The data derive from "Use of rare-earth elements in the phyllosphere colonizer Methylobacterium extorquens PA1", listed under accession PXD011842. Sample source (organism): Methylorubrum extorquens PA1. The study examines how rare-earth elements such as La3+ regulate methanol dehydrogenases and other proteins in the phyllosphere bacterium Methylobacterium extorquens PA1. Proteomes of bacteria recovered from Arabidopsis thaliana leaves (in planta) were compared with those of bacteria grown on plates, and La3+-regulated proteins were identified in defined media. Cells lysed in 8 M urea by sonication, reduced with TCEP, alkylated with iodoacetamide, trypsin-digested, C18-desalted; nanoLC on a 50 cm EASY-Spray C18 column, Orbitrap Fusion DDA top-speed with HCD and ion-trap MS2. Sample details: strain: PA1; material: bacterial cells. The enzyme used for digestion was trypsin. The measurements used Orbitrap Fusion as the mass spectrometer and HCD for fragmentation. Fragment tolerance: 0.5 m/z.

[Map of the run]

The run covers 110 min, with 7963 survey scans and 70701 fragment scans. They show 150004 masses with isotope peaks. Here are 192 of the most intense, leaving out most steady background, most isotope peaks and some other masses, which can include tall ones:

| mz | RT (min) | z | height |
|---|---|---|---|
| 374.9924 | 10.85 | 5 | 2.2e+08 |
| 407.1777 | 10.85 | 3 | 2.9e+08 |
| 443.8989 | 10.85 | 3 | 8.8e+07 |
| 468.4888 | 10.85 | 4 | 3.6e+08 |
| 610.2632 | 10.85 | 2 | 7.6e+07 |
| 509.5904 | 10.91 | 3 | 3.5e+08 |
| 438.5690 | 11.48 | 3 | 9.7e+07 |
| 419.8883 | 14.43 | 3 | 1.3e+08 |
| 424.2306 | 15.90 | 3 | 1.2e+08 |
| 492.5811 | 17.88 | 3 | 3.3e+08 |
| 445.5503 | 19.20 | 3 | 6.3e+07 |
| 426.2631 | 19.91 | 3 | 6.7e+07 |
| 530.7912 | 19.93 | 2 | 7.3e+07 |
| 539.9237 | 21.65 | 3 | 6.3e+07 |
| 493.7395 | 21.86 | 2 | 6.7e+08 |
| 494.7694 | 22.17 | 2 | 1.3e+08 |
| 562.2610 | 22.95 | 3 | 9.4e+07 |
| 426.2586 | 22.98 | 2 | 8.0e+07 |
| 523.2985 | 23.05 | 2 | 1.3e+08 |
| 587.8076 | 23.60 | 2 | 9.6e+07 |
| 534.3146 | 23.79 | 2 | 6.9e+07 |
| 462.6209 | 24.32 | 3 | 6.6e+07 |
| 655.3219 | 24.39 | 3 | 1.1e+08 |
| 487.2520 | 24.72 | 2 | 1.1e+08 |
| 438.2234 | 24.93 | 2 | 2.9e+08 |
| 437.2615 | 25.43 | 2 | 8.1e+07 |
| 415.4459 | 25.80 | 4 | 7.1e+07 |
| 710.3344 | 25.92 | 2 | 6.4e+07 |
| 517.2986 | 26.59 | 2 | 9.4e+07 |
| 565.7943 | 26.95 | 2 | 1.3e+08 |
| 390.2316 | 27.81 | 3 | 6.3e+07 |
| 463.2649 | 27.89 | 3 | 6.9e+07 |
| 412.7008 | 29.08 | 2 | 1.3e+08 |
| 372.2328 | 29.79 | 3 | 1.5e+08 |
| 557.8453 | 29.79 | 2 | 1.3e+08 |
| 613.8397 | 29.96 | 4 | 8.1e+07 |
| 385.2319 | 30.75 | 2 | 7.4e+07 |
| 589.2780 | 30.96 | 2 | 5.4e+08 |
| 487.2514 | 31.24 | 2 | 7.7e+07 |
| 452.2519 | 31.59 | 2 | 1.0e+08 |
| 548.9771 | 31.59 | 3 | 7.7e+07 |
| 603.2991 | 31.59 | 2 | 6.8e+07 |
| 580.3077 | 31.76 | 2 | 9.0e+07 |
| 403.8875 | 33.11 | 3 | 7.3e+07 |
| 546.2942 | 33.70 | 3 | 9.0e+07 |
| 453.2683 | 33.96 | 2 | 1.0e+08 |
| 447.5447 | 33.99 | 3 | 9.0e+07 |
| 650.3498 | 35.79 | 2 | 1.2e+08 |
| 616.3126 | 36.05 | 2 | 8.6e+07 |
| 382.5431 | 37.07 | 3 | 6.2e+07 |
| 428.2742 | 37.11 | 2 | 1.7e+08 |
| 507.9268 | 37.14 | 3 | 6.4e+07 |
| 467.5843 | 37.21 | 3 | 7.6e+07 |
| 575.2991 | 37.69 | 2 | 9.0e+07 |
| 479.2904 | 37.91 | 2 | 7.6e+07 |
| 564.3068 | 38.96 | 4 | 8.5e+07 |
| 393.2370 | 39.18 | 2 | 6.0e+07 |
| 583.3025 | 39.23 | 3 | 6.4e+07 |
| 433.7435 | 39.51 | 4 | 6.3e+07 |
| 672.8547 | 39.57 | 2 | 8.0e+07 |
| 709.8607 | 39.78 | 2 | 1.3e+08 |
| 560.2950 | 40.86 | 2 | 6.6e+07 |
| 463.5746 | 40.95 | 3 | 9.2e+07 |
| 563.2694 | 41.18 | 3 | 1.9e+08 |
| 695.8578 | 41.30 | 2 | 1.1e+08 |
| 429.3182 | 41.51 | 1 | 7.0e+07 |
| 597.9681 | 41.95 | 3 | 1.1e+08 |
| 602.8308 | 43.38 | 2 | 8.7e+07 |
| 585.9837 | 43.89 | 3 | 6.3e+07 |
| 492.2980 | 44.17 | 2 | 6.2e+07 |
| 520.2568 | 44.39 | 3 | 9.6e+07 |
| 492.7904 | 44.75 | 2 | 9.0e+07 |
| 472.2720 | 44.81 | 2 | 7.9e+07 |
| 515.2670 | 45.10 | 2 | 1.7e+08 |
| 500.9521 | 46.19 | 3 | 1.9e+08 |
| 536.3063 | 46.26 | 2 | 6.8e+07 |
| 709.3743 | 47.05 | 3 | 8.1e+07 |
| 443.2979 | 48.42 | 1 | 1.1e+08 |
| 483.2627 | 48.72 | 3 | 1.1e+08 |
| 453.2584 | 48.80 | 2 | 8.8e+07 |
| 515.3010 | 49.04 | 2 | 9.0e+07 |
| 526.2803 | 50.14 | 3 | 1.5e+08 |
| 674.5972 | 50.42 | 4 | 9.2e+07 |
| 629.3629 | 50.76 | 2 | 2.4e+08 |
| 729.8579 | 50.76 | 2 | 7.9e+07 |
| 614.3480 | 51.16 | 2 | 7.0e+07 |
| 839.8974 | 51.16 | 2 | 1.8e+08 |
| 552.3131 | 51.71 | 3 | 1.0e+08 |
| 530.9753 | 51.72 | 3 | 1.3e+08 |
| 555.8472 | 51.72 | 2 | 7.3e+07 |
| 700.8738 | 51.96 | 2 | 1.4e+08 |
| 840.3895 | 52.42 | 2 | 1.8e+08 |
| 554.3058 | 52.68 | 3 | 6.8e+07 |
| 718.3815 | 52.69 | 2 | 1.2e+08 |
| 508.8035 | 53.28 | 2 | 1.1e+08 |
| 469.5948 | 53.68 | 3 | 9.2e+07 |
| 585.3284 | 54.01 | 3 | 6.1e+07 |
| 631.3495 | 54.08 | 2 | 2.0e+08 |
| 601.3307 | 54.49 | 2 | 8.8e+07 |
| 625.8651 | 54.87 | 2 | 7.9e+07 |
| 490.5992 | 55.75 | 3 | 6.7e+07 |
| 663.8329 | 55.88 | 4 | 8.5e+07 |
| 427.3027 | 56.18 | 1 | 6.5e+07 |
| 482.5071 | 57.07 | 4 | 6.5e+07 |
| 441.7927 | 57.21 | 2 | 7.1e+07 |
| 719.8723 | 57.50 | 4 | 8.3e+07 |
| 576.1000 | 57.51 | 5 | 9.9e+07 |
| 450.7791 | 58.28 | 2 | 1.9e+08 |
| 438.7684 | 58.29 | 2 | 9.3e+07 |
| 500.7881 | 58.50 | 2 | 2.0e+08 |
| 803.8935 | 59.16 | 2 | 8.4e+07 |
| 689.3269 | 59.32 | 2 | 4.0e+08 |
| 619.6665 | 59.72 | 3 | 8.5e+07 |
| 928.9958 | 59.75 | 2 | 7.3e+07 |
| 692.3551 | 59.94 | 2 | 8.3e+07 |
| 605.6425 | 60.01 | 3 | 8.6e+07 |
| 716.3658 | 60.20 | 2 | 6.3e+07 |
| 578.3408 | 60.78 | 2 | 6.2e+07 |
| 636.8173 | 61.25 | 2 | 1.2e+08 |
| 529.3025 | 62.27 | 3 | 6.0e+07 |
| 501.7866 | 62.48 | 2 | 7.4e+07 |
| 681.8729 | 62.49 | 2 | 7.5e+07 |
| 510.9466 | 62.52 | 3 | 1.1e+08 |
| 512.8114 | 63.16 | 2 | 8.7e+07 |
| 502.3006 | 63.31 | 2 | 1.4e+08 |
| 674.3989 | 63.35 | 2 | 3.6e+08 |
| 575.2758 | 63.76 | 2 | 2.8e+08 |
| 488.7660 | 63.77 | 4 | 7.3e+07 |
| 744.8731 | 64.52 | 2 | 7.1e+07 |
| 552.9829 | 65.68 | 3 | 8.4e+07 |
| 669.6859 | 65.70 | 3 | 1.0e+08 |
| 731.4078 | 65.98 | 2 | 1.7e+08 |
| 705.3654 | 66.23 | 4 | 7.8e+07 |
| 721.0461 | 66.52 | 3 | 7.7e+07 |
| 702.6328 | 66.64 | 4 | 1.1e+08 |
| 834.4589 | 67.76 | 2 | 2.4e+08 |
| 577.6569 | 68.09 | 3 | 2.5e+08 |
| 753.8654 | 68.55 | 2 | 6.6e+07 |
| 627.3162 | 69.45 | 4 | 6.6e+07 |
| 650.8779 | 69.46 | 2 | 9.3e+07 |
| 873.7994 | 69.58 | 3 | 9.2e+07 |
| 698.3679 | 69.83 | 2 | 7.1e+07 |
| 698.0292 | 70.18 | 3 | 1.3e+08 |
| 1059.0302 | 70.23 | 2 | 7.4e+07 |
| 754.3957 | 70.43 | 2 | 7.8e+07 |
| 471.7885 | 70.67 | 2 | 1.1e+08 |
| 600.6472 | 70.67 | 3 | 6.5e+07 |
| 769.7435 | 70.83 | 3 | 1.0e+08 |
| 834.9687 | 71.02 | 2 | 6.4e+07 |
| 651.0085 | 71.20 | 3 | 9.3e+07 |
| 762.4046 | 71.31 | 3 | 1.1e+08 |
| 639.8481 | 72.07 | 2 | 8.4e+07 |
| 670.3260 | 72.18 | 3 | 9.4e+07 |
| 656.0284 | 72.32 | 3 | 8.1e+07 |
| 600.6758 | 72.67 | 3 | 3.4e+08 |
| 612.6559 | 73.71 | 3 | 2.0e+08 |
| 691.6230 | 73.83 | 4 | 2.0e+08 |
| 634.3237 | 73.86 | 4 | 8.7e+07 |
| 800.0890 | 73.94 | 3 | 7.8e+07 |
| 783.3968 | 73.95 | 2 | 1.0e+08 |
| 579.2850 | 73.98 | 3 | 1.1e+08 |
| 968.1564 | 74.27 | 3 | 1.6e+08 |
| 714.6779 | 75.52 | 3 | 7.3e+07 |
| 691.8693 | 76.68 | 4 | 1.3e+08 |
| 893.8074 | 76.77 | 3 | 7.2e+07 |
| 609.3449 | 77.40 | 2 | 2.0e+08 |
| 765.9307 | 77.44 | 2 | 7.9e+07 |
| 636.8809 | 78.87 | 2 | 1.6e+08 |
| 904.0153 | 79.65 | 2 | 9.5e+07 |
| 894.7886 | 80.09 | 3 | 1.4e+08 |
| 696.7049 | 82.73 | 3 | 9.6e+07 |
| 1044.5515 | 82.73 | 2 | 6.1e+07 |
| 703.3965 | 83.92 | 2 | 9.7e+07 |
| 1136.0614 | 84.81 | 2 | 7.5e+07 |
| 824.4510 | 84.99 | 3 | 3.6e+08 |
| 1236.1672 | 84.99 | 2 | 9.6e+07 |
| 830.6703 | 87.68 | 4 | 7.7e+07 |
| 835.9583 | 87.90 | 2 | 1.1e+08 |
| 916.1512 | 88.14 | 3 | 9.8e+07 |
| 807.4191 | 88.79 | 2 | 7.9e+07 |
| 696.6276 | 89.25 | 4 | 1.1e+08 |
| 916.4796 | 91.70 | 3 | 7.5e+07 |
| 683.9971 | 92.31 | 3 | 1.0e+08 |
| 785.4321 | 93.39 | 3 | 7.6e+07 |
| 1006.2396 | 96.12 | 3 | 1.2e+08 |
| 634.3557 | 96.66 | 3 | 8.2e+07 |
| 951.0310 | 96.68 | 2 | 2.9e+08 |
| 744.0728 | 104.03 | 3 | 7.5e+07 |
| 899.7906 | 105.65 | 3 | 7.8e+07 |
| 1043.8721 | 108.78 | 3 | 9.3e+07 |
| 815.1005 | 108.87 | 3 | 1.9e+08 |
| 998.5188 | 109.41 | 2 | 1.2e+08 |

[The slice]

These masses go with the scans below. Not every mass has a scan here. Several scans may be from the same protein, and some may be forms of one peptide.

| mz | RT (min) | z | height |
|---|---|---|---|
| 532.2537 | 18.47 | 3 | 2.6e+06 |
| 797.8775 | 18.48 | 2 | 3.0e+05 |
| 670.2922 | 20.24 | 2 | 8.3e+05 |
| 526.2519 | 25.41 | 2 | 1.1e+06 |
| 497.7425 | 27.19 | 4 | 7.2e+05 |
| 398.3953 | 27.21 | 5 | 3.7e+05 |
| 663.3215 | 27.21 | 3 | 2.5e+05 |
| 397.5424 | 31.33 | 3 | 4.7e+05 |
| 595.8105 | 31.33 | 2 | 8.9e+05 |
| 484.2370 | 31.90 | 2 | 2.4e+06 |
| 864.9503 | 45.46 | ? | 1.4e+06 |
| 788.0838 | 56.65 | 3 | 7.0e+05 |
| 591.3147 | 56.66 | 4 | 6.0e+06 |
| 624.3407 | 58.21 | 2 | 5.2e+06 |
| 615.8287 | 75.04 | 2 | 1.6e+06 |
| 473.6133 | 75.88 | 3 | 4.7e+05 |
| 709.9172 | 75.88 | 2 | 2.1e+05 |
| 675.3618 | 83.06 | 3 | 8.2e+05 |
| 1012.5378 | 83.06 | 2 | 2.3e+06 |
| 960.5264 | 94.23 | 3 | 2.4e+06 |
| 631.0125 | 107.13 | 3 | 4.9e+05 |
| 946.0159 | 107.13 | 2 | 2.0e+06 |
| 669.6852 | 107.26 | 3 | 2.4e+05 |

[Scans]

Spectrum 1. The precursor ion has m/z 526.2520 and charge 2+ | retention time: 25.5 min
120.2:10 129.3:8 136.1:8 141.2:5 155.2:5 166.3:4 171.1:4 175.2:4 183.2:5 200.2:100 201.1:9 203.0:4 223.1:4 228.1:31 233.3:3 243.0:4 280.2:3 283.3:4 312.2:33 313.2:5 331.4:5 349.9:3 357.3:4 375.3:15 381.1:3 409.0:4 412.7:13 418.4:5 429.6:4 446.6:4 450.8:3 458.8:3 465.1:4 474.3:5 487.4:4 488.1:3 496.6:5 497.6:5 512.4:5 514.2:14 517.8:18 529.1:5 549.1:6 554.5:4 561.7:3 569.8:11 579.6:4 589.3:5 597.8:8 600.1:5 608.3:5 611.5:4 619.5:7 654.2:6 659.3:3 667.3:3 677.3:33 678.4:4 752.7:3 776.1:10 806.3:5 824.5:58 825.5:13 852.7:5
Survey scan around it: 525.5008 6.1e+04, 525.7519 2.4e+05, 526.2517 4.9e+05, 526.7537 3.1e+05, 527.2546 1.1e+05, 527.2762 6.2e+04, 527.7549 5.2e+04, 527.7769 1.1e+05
Explained peaks: a2 = 200.2; y6 = 824.5; y2 = 312.2; y5 = 677.3; b2 = 228.1; b3 = 375.3; y4 = 514.2; y6 M+1 = 825.5; y6 2+ = 412.7; imm F = 120.2; imm Y = 136.1; b5-NH3 = 608.3; y6-H2O = 806.3; b3-H2O = 357.3; y5 M+1 = 678.4; y1 = 175.2; y5-H2O = 659.3
Shortlist:
1. NIFYSDHR (0.99)
From: RNA polymerase sigma factor (ecfG, A0A1S1P3C6, Methylorubrum extorquens)

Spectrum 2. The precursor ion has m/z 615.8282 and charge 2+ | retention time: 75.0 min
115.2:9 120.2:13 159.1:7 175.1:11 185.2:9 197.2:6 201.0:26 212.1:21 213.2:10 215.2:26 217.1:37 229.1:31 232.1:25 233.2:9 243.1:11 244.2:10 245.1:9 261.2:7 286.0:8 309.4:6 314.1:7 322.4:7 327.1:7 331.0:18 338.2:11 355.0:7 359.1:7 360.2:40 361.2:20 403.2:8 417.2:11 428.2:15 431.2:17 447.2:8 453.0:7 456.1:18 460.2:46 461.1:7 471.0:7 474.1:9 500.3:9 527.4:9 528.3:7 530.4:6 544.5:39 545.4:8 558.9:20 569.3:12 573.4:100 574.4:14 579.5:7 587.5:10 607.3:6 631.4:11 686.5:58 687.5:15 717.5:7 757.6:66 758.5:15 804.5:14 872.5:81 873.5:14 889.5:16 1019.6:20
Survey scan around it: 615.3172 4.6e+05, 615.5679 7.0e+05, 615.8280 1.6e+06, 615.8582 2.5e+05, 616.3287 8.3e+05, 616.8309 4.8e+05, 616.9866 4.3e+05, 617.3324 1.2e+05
Explained peaks: y5 = 573.4; y8 = 872.5; y7 = 757.6; y6 = 686.5; y4 = 460.2; y2-NH3 = 215.2; y2 = 232.1; b3 = 212.1; y9 = 1019.6; y3 = 361.2; y10 2+ = 558.9; y7 M+1 = 758.5; y6 M+1 = 687.5; y8 M+1 = 873.5; y5 M+1 = 574.4; imm F = 120.2; y1 = 175.1; y11 2+ = 587.5; b5 = 474.1; b2 = 115.2; y4 M+1 = 461.1; b4 = 359.1
Shortlist:
1. GGPFDAILVEGR (0.99)
From: Protein-L-isoaspartate O-methyltransferase (KEC54_26855, A0AAX3WEX1, Methylorubrum extorquens)

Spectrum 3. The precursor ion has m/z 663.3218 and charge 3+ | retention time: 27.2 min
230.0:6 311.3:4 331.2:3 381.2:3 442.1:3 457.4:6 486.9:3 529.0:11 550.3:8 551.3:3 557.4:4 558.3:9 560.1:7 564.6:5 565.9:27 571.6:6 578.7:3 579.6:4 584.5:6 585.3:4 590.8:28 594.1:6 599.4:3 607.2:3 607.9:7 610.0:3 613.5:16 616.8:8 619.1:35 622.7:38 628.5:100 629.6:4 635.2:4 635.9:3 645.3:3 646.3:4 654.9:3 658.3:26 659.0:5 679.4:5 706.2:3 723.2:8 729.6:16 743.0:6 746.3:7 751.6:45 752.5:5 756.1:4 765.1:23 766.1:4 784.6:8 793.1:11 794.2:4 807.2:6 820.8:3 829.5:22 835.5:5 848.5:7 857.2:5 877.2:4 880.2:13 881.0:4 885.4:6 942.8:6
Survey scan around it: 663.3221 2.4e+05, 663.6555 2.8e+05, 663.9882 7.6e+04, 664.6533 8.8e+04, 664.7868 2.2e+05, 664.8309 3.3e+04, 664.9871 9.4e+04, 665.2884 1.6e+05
Explained peaks: y11 2+ = 622.7; b12 2+ = 658.3; y14 2+ = 765.1; y15 2+ = 829.5; y13 2+ = 729.6; y11-H2O 2+ = 613.5; y16 2+ = 880.2; y4 = 457.4; b2 = 230.0; b3 = 331.2
Shortlist:
1. NDTEATLDRPAMTDGRPK (0.98)
From: RNA polymerase sigma factor (ecfG, A0A1S1P3C6, Methylorubrum extorquens)

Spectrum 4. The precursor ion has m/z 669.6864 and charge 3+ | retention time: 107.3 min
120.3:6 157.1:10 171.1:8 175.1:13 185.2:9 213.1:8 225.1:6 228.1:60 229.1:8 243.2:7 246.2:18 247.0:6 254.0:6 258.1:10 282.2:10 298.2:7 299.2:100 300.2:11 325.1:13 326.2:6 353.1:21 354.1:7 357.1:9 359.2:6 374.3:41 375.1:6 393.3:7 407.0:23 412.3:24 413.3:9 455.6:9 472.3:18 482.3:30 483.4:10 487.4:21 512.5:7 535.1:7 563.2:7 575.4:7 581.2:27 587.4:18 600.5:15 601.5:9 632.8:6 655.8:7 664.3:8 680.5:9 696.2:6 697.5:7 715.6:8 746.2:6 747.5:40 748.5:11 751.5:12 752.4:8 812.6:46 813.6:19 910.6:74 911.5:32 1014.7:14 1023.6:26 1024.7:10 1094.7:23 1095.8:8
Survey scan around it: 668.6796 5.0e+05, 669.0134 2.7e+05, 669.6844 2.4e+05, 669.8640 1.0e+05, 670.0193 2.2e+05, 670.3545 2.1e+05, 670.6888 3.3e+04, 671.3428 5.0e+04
Explained peaks: y3-H2O = 299.2; y9-NH3 = 910.6; y2-H2O = 228.1; y8 = 812.6; y4 = 374.3; y9-NH3 M+1 = 911.5; b5 = 482.3; b6 = 581.2; y8 2+ = 407.0; b4 = 353.1; y5 = 487.4; y8 M+1 = 813.6; y2 = 246.2; y6 = 600.5; y10 = 1014.7; y1 = 175.1; b8 = 751.5; y1-H2O = 157.1; b3 = 282.2; b5 M+1 = 483.4; b7 = 680.5; y7 = 715.6; b4 M+1 = 354.1; y7-H2O = 697.5; b2 = 225.1; y4 M+1 = 375.1
Shortlist:
1. (pyro)-QLGAEVVALESDPDLIGAAR (0.99)
From: Protein-L-isoaspartate O-methyltransferase (KEC54_26855, A0AAX3WEX1, Methylorubrum extorquens)

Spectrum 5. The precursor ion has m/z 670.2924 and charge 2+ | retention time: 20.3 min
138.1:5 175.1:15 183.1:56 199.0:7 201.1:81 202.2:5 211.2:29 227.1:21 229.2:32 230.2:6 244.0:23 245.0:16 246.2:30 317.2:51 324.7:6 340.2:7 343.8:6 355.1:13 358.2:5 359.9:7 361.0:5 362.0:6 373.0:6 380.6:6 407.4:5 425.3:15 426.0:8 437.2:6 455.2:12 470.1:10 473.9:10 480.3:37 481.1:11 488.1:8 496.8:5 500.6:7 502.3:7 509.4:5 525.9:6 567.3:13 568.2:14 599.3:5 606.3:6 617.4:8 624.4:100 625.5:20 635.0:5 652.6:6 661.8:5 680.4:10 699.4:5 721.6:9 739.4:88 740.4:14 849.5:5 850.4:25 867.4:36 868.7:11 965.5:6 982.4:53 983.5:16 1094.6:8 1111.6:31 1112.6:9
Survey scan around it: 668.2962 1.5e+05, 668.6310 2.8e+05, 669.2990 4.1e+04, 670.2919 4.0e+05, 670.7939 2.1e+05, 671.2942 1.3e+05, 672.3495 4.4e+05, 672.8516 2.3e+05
Explained peaks: y6 = 624.4; y7 = 739.4; a2 = 201.1; y9 = 982.4; y3 = 317.2; y4 = 480.3; y8 = 867.4; b2 = 229.2; y10 = 1111.6; y2 = 246.2; b2-H2O = 211.2; y8-NH3 = 850.4; y6 M+1 = 625.5; y9 M+1 = 983.5; y1 = 175.1; y8-H2O 2+ = 425.3; y7 M+1 = 740.4; y5 = 567.3; b4-H2O = 455.2; y4 M+1 = 481.1; y10 M+1 = 1112.6; b3-H2O = 340.2; y6-H2O = 606.3; y9-NH3 = 965.5; b3 = 358.2; y8-H2O = 849.5; b6-NH3 = 699.4
Shortlist:
1. EVEDQDGSYAAR (0.99)
From: RNA polymerase sigma factor (ecfG, A0A1S1P3C6, Methylorubrum extorquens)

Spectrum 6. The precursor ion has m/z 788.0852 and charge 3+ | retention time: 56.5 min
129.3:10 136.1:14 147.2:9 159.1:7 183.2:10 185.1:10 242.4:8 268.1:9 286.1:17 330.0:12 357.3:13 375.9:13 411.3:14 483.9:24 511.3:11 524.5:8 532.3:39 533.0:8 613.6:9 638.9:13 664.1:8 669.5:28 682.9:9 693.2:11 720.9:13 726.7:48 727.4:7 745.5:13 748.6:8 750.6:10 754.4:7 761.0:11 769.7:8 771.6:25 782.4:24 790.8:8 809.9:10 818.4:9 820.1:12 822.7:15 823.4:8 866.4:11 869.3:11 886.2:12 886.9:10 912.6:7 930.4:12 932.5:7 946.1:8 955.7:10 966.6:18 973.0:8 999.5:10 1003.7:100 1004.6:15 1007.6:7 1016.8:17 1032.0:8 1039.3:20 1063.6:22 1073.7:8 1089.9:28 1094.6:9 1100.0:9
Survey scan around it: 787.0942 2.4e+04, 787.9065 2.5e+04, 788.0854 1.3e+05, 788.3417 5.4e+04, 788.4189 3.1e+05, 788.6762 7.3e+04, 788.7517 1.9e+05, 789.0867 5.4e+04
Explained peaks: y18 2+ = 1003.7; y20 3+ = 726.7; y20 2+ = 1089.9; y18 3+ = 669.5; prec-H2O 3+ = 782.4; y19 2+ = 1039.3; b19 2+ = 1016.8; b3 = 286.1; y15 2+ = 822.7; b4 = 357.3; b17 2+ = 930.4; b16 2+ = 866.4; y19 3+ = 693.2; y21 3+ = 750.6; y16 2+ = 886.9; b15 2+ = 809.9; b2 = 185.1; y1 = 147.2; b3-H2O = 268.1; b10 2+ = 524.5; y17-H2O 2+ = 946.1; b19-H2O 2+ = 1007.6
Shortlist:
1. LATAPHQGDRLDVEDLQTALAK (0.99)
From: RNA polymerase sigma factor (ecfG, A0A1S1P3C6, Methylorubrum extorquens)

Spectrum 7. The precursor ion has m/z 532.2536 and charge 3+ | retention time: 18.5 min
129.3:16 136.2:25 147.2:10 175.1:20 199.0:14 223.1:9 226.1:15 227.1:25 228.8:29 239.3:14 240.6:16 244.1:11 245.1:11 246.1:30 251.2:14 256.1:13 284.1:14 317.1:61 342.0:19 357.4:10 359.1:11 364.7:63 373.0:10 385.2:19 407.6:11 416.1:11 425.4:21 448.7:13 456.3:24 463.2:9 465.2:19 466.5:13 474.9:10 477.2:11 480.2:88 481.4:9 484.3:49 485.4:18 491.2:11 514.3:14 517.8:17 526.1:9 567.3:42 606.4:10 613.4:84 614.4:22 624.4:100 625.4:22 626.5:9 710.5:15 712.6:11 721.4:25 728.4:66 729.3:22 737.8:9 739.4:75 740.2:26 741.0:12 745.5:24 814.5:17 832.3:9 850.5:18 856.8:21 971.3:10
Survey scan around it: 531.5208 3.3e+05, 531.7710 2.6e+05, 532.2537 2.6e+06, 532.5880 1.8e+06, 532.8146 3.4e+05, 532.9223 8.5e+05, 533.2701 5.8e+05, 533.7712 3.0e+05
Against scan 5, this peptide measures about 255.17 Da heavier. Recurring here: scan 5's y1, y2, y3, y4, y5, y6 and y7. Moved by the same mass: scan 5's b2 to 484.3 (b4 here), b3 to 613.4 (b5 here).
Explained peaks: y6 = 624.4; y4 = 480.2; b5 = 613.4; y7 = 739.4; b6 = 728.4; b6 2+ = 364.7; y3 = 317.1; b4 = 484.3; y5 = 567.3; y2 = 246.1; imm Y = 136.2; a4 = 456.3; b5 M+1 = 614.4; y6 M+1 = 625.4; b6 M+1 = 729.3; y1 = 175.1; b3 = 385.2; b4 M+1 = 485.4; b2 = 256.1; y4-NH3 = 463.2; y4 M+1 = 481.4
Shortlist:
1. VREVEDQDGSYAAR (0.99)
From: RNA polymerase sigma factor (ecfG, A0A1S1P3C6, Methylorubrum extorquens)

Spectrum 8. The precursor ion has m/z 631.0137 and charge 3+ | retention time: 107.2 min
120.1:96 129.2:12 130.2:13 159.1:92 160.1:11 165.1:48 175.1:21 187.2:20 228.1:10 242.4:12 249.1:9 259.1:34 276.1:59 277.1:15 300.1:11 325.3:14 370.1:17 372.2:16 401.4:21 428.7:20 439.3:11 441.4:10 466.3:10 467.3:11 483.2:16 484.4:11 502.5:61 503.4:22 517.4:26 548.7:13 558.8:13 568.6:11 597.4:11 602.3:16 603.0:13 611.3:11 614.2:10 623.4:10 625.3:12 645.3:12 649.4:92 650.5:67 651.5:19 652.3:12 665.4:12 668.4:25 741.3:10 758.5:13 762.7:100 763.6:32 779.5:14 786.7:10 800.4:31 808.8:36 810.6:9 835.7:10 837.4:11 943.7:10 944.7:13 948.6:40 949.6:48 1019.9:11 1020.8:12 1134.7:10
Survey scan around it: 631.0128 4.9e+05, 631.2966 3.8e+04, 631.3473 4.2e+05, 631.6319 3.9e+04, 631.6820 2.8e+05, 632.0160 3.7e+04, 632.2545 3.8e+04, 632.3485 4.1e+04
Explained peaks: y6 = 762.7; imm F = 120.1; y5 = 649.4; imm W = 159.1; y4 = 502.5; b2 = 276.1; y7 = 948.6; y14 2+ = 808.8; b2-NH3 = 259.1; y6 M+1 = 763.6; y4 M+1 = 503.4; y3 = 401.4; y1 = 175.1; y5 2+ = 325.3; b7 = 758.5; prec-H2O 3+ = 625.3; b6 = 645.3; y8 = 1019.9; b9 = 943.7
Shortlist:
1. FQPGTNLNAWLFTILR (0.99)
From: RNA polymerase sigma factor (ecfG, A0A1S1P3C6, Methylorubrum extorquens)

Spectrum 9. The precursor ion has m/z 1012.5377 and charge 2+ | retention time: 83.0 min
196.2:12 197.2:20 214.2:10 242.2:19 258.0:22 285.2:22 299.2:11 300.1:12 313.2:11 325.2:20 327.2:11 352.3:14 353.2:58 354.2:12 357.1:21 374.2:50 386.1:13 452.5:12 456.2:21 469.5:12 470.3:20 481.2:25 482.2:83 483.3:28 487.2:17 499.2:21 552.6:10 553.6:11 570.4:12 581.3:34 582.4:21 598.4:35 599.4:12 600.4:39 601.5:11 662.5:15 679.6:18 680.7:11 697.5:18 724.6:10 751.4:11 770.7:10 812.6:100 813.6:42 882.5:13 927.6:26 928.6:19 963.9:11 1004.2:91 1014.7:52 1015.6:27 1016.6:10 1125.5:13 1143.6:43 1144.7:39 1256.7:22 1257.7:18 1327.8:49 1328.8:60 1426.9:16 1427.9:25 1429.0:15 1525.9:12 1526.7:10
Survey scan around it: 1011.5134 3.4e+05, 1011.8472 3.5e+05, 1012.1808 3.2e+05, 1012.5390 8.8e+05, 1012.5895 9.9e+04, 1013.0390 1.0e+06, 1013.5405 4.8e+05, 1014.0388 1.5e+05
Against scan 4, the neutral mass is about 17.02 Da heavier. Shared peaks include that scan's y4, y5, y6, y8 and y10. Moved by the same mass: scan 4's b2 to 242.2, b3 to 299.2, b5 to 499.2, b6 to 598.4, b7 to 697.5.
Explained peaks: y8 = 812.6; b5-NH3 = 482.2; b4-NH3 = 353.2; y10 = 1014.7; y4 = 374.2; y13 = 1327.8; y11 = 1143.6; y8 M+1 = 813.6; y6 = 600.4; y11 M+1 = 1144.7; b6 = 598.4; b6-NH3 = 581.3; b5-NH3 M+1 = 483.3; y10 M+1 = 1015.6; y9 = 927.6; b5-H2O = 481.2; y12 = 1256.7; b5 = 499.2; y5-NH3 = 470.3; y9 M+1 = 928.6; b2 = 242.2; b7 = 697.5; y12 M+1 = 1257.7; y5 = 487.2; y14 = 1426.9; b4-H2O = 352.3; y11-H2O = 1125.5; b6 M+1 = 599.4; b4-NH3 M+1 = 354.2; y15 = 1525.9; a6 = 570.4; b8-NH3 = 751.4; y6 M+1 = 601.5; b3 = 299.2; a2 = 214.2
Shortlist:
1. QLGAEVVALESDPDLIGAAR (0.99)
From: Protein-L-isoaspartate O-methyltransferase (KEC54_26855, A0AAX3WEX1, Methylorubrum extorquens)

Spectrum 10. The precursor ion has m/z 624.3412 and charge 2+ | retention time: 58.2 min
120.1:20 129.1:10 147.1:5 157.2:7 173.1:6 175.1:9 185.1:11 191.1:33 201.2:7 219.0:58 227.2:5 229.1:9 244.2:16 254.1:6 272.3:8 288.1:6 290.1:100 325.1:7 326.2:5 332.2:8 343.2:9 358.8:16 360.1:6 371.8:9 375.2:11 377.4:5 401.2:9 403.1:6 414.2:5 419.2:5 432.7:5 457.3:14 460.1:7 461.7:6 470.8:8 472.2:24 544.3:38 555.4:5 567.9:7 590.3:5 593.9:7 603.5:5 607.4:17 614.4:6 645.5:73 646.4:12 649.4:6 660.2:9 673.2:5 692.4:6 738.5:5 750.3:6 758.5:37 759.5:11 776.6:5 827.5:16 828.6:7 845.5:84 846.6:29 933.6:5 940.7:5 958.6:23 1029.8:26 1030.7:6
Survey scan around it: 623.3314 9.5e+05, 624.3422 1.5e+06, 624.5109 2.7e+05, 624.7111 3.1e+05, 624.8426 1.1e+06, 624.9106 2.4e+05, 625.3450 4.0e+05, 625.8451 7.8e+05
Explained peaks: b3 = 290.1; y8 = 845.5; y6 = 645.5; b2 = 219.0; y5 = 544.3; y7 = 758.5; a2 = 191.1; y8 M+1 = 846.6; y10 = 1029.8; b5-H2O = 472.2; y9 = 958.6; imm F = 120.1; y8-H2O = 827.5; y4 = 457.3; y6 M+1 = 646.4; y7 M+1 = 759.5; a4 = 375.2; y1 = 175.1; y3 = 343.2; y2-NH3 = 229.1; y9-H2O 2+ = 470.8; b3-H2O = 272.3; b2-H2O = 201.2; y8-H2O M+1 = 828.6; y1-H2O = 157.2; y10 M+1 = 1030.7; b6 = 603.5
Shortlist:
1. AFALSLTSNPAR (0.99)
From: RNA polymerase sigma factor (ecfG, A0A1S1P3C6, Methylorubrum extorquens)

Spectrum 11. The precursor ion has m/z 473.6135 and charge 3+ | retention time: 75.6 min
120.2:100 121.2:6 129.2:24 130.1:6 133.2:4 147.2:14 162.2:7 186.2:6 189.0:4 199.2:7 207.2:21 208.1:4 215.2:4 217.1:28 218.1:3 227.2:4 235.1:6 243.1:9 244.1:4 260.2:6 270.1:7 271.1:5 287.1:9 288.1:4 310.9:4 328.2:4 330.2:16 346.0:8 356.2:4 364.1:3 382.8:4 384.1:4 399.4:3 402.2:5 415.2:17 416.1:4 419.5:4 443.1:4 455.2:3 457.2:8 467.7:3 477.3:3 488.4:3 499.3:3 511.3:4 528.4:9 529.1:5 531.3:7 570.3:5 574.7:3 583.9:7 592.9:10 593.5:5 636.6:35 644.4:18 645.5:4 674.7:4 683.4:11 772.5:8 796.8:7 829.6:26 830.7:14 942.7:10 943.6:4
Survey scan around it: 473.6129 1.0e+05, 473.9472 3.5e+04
Explained peaks: imm F = 120.2; y12 2+ = 636.6; b2-H2O = 217.1; y8 = 829.6; y1-H2O = 129.2; a2 = 207.2; y6 = 644.4; y8 2+ = 415.2; y1 = 147.2; y8 M+1 = 830.7; y9 = 942.7; y11 2+ = 592.9; y10 2+ = 528.4; y7 = 772.5; y5 = 531.3; b2 = 235.1; y2 = 260.2; y6 M+1 = 645.5; y9 M+1 = 943.6; b3 = 364.1; b4 = 477.3
Shortlist:
1. FSELIGKLEAALK (0.99)
From: RNA polymerase sigma factor (ecfG, A0A1S1P3C6, Methylorubrum extorquens)

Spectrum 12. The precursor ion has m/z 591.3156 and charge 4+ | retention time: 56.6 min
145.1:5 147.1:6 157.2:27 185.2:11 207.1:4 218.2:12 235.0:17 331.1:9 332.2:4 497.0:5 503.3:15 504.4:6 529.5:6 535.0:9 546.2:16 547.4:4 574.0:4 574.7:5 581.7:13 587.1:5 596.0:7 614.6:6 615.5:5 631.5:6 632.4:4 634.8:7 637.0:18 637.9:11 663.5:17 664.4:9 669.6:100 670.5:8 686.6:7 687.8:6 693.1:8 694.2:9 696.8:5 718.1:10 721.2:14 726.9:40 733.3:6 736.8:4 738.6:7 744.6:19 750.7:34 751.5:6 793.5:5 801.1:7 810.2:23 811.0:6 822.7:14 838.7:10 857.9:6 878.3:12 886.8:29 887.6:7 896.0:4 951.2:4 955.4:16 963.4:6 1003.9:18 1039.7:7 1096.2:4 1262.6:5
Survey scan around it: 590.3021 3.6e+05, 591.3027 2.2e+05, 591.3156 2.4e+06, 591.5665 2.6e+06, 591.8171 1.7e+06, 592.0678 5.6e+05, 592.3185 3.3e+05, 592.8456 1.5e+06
The same neutral mass as scan 6, at another charge and at about the same time. Shared peaks include that scan's b15 2+, y1, y15 2+, y16 2+, y18 2+, y18 3+, y20 3+ and y21 3+.
Explained peaks: y18 3+ = 669.6; y20 3+ = 726.9; y21 3+ = 750.7; y16 2+ = 886.8; a2 = 157.2; b15 2+ = 810.2; y7 = 744.6; y17 3+ = 637.0; y18 2+ = 1003.9; y17 2+ = 955.4; y5 = 503.3; y15 2+ = 822.7; y2 = 218.2; b2 = 185.2; y3 = 331.1; y5 M+1 = 504.4; y6 = 631.5; y1 = 147.1; prec-H2O 4+ = 587.1; y13 2+ = 736.8
Shortlist:
1. LATAPHQGDRLDVEDLQTALAK (0.99)
From: RNA polymerase sigma factor (ecfG, A0A1S1P3C6, Methylorubrum extorquens)

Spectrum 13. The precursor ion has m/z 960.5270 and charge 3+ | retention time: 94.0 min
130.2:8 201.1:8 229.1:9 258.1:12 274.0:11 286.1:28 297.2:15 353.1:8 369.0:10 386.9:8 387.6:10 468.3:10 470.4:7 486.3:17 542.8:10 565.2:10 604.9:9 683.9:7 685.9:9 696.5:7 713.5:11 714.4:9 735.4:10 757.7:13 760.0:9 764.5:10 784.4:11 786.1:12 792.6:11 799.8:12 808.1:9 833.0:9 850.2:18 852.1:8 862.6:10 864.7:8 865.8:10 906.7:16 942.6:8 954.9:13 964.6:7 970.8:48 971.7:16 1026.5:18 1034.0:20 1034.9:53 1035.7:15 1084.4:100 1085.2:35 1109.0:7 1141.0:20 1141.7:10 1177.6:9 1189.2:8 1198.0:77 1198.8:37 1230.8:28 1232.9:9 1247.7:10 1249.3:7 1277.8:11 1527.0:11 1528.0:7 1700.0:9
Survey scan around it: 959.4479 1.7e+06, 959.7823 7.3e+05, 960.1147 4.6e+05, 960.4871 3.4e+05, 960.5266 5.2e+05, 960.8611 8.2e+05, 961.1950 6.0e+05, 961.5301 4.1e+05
Explained peaks: y22 2+ = 1084.4; y24 2+ = 1198.0; y21 2+ = 1034.9; y20 2+ = 970.8; y12 = 1230.8; y23 2+ = 1141.0; y17 2+ = 850.2; b5 = 486.3; y18 2+ = 906.7; prec-H2O 3+ = 954.9; y7 = 757.7; y16 2+ = 799.8; y15 = 1527.0; b7 = 713.5; y25 2+ = 1247.7; b5-H2O = 468.3; y26 3+ = 865.8; b4 = 387.6; y18 3+ = 604.9; y15 M+1 = 1528.0; b7-NH3 = 696.5
Shortlist:
1. LGDTVNLVQGALTAPAKGGPFDAILVEGR (0.99)
From: Protein-L-isoaspartate O-methyltransferase (KEC54_26855, A0AAX3WEX1, Methylorubrum extorquens)

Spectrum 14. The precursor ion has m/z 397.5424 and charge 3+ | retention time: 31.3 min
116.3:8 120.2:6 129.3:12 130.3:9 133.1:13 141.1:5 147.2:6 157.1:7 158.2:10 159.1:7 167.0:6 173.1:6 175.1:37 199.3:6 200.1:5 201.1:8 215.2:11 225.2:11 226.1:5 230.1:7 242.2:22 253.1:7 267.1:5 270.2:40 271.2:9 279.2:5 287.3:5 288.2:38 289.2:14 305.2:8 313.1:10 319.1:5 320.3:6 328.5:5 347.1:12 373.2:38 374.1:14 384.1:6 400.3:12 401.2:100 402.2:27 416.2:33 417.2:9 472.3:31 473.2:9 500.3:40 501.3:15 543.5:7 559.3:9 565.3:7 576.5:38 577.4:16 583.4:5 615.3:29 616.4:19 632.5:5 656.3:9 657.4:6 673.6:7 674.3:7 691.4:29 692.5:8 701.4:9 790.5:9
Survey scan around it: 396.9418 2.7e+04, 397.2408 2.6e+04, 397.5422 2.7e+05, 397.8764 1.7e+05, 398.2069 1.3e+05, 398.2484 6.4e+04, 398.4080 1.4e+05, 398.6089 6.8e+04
Explained peaks: b3 = 401.2; b4 = 500.3; b2 = 270.2; y2 = 288.2; y4 = 576.5; a3 = 373.2; y1 = 175.1; y3 = 416.2; b5 = 615.3; y5 = 691.4; b3 M+1 = 402.2; y4 M+1 = 577.4; b4 M+1 = 501.3; y3 M+1 = 417.2; y5 M+1 = 692.5; b3 2+ = 201.1; y1-H2O = 157.1; y5-NH3 = 674.3; b2-NH3 = 253.1
Shortlist:
1. RLMVDC(cam)QLR (0.99)
From: Protein-L-isoaspartate O-methyltransferase (KEC54_26855, A0AAX3WEX1, Methylorubrum extorquens)

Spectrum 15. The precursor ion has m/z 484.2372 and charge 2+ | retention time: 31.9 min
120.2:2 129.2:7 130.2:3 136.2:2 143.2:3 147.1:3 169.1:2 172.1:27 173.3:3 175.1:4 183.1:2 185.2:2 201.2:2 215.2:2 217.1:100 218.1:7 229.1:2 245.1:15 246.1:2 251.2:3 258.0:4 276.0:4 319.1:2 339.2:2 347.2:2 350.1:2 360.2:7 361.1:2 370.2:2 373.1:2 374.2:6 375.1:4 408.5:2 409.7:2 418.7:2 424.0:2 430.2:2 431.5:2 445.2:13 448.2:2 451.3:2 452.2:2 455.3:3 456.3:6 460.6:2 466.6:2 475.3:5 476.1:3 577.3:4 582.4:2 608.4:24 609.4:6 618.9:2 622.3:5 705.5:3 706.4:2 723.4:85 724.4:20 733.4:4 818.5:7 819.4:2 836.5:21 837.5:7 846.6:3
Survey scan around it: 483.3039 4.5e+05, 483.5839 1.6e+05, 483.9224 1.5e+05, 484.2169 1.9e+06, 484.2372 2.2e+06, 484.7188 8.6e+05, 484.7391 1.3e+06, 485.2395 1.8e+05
Explained peaks: a2 = 217.1; y6 = 723.4; y5 = 608.4; y7 = 836.5; y6 M+1 = 724.4; b2 = 245.1; y4 = 445.2; b3 = 360.2; y7 M+1 = 837.5; y3 = 374.2; y5 M+1 = 609.4; prec-H2O 2+ = 475.3; y1 = 175.1; y2-NH3 = 229.1; y2 = 246.1; b3 M+1 = 361.1
Shortlist:
1. MLDYAQAR (0.99)
From: Protein-L-isoaspartate O-methyltransferase (KEC54_26855, A0AAX3WEX1, Methylorubrum extorquens)

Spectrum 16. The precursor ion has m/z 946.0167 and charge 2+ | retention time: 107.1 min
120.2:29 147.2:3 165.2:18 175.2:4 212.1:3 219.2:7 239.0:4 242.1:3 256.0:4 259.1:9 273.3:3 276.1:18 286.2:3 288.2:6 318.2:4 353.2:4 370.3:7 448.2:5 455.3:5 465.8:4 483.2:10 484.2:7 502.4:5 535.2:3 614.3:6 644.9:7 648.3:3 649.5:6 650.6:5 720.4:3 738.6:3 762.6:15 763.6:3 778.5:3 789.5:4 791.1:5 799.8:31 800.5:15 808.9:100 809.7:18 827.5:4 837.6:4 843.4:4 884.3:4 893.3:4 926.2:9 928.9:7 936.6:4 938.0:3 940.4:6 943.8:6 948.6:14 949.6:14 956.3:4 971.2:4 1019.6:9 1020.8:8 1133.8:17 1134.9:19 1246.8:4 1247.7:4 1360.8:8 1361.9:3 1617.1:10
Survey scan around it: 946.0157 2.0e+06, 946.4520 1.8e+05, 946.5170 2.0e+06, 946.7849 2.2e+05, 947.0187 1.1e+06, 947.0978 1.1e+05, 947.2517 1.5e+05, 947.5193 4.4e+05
The same neutral mass as scan 8, at another charge and at about the same time. The peaks in common include that scan's b2, y1, y4, y5, y6, y7, y8 and y14 2+.
Explained peaks: y14 2+ = 808.9; y14-H2O 2+ = 799.8; b2 = 276.1; y9 = 1133.8; y6 = 762.6; y7 = 948.6; y8 = 1019.6; b2-NH3 = 259.1; y11 = 1360.8; y2 = 288.2; y5 = 649.5; y4 = 502.4; y1 = 175.2; y10 = 1246.8; y6 M+1 = 763.6; y11 M+1 = 1361.9
Shortlist:
1. FQPGTNLNAWLFTILR (0.99)
From: RNA polymerase sigma factor (ecfG, A0A1S1P3C6, Methylorubrum extorquens)

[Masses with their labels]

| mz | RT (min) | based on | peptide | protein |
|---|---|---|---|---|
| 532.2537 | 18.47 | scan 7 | VREVEDQDGSYAAR | ecfG |
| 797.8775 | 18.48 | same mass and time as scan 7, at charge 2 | VREVEDQDGSYAAR | ecfG |
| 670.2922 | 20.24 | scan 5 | EVEDQDGSYAAR | ecfG |
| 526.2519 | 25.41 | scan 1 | NIFYSDHR | ecfG |
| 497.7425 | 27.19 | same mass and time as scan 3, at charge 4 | NDTEATLDRPAMTDGRPK | ecfG |
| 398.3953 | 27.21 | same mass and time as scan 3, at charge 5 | NDTEATLDRPAMTDGRPK | ecfG |
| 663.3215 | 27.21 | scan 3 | NDTEATLDRPAMTDGRPK | ecfG |
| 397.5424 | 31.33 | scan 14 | RLMVDC(cam)QLR | Protein-L-isoaspartate O-methyltransferase (A0AAX3WEX1) |
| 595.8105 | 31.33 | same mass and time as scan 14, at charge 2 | RLMVDC(cam)QLR | Protein-L-isoaspartate O-methyltransferase (A0AAX3WEX1) |
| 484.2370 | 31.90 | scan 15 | MLDYAQAR | Protein-L-isoaspartate O-methyltransferase (A0AAX3WEX1) |
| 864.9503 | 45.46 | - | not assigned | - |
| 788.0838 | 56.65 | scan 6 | LATAPHQGDRLDVEDLQTALAK | ecfG |
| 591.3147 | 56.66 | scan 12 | LATAPHQGDRLDVEDLQTALAK | ecfG |
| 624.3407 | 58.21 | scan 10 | AFALSLTSNPAR | ecfG |
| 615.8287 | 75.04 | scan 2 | GGPFDAILVEGR | Protein-L-isoaspartate O-methyltransferase (A0AAX3WEX1) |
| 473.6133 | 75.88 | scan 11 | FSELIGKLEAALK | ecfG |
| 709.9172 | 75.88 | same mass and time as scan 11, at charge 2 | FSELIGKLEAALK | ecfG |
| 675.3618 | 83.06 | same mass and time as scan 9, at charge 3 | QLGAEVVALESDPDLIGAAR | Protein-L-isoaspartate O-methyltransferase (A0AAX3WEX1) |
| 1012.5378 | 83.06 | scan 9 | QLGAEVVALESDPDLIGAAR | Protein-L-isoaspartate O-methyltransferase (A0AAX3WEX1) |
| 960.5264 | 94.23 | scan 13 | LGDTVNLVQGALTAPAKGGPFDAILVEGR | Protein-L-isoaspartate O-methyltransferase (A0AAX3WEX1) |
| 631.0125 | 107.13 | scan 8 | FQPGTNLNAWLFTILR | ecfG |
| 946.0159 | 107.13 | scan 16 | FQPGTNLNAWLFTILR | ecfG |
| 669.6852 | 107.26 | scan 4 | (pyro)-QLGAEVVALESDPDLIGAAR | Protein-L-isoaspartate O-methyltransferase (A0AAX3WEX1) |

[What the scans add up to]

- Scans 1, 3, 5, 6, 7, 8, 10, 11, 12 and 16: 8 peptides of RNA polymerase sigma factor (ecfG, A0A1S1P3C6, Methylorubrum extorquens). These scans cover residues 3-20, 50-62, 85-96, 115-138 and 141-176 of its 244 residues.
- Scans 2, 4, 9, 13, 14 and 15: 5 peptides of Protein-L-isoaspartate O-methyltransferase (KEC54_26855, A0AAX3WEX1, Methylorubrum extorquens). These scans cover residues 1-17, 102-121 and 124-152 of its 216 residues.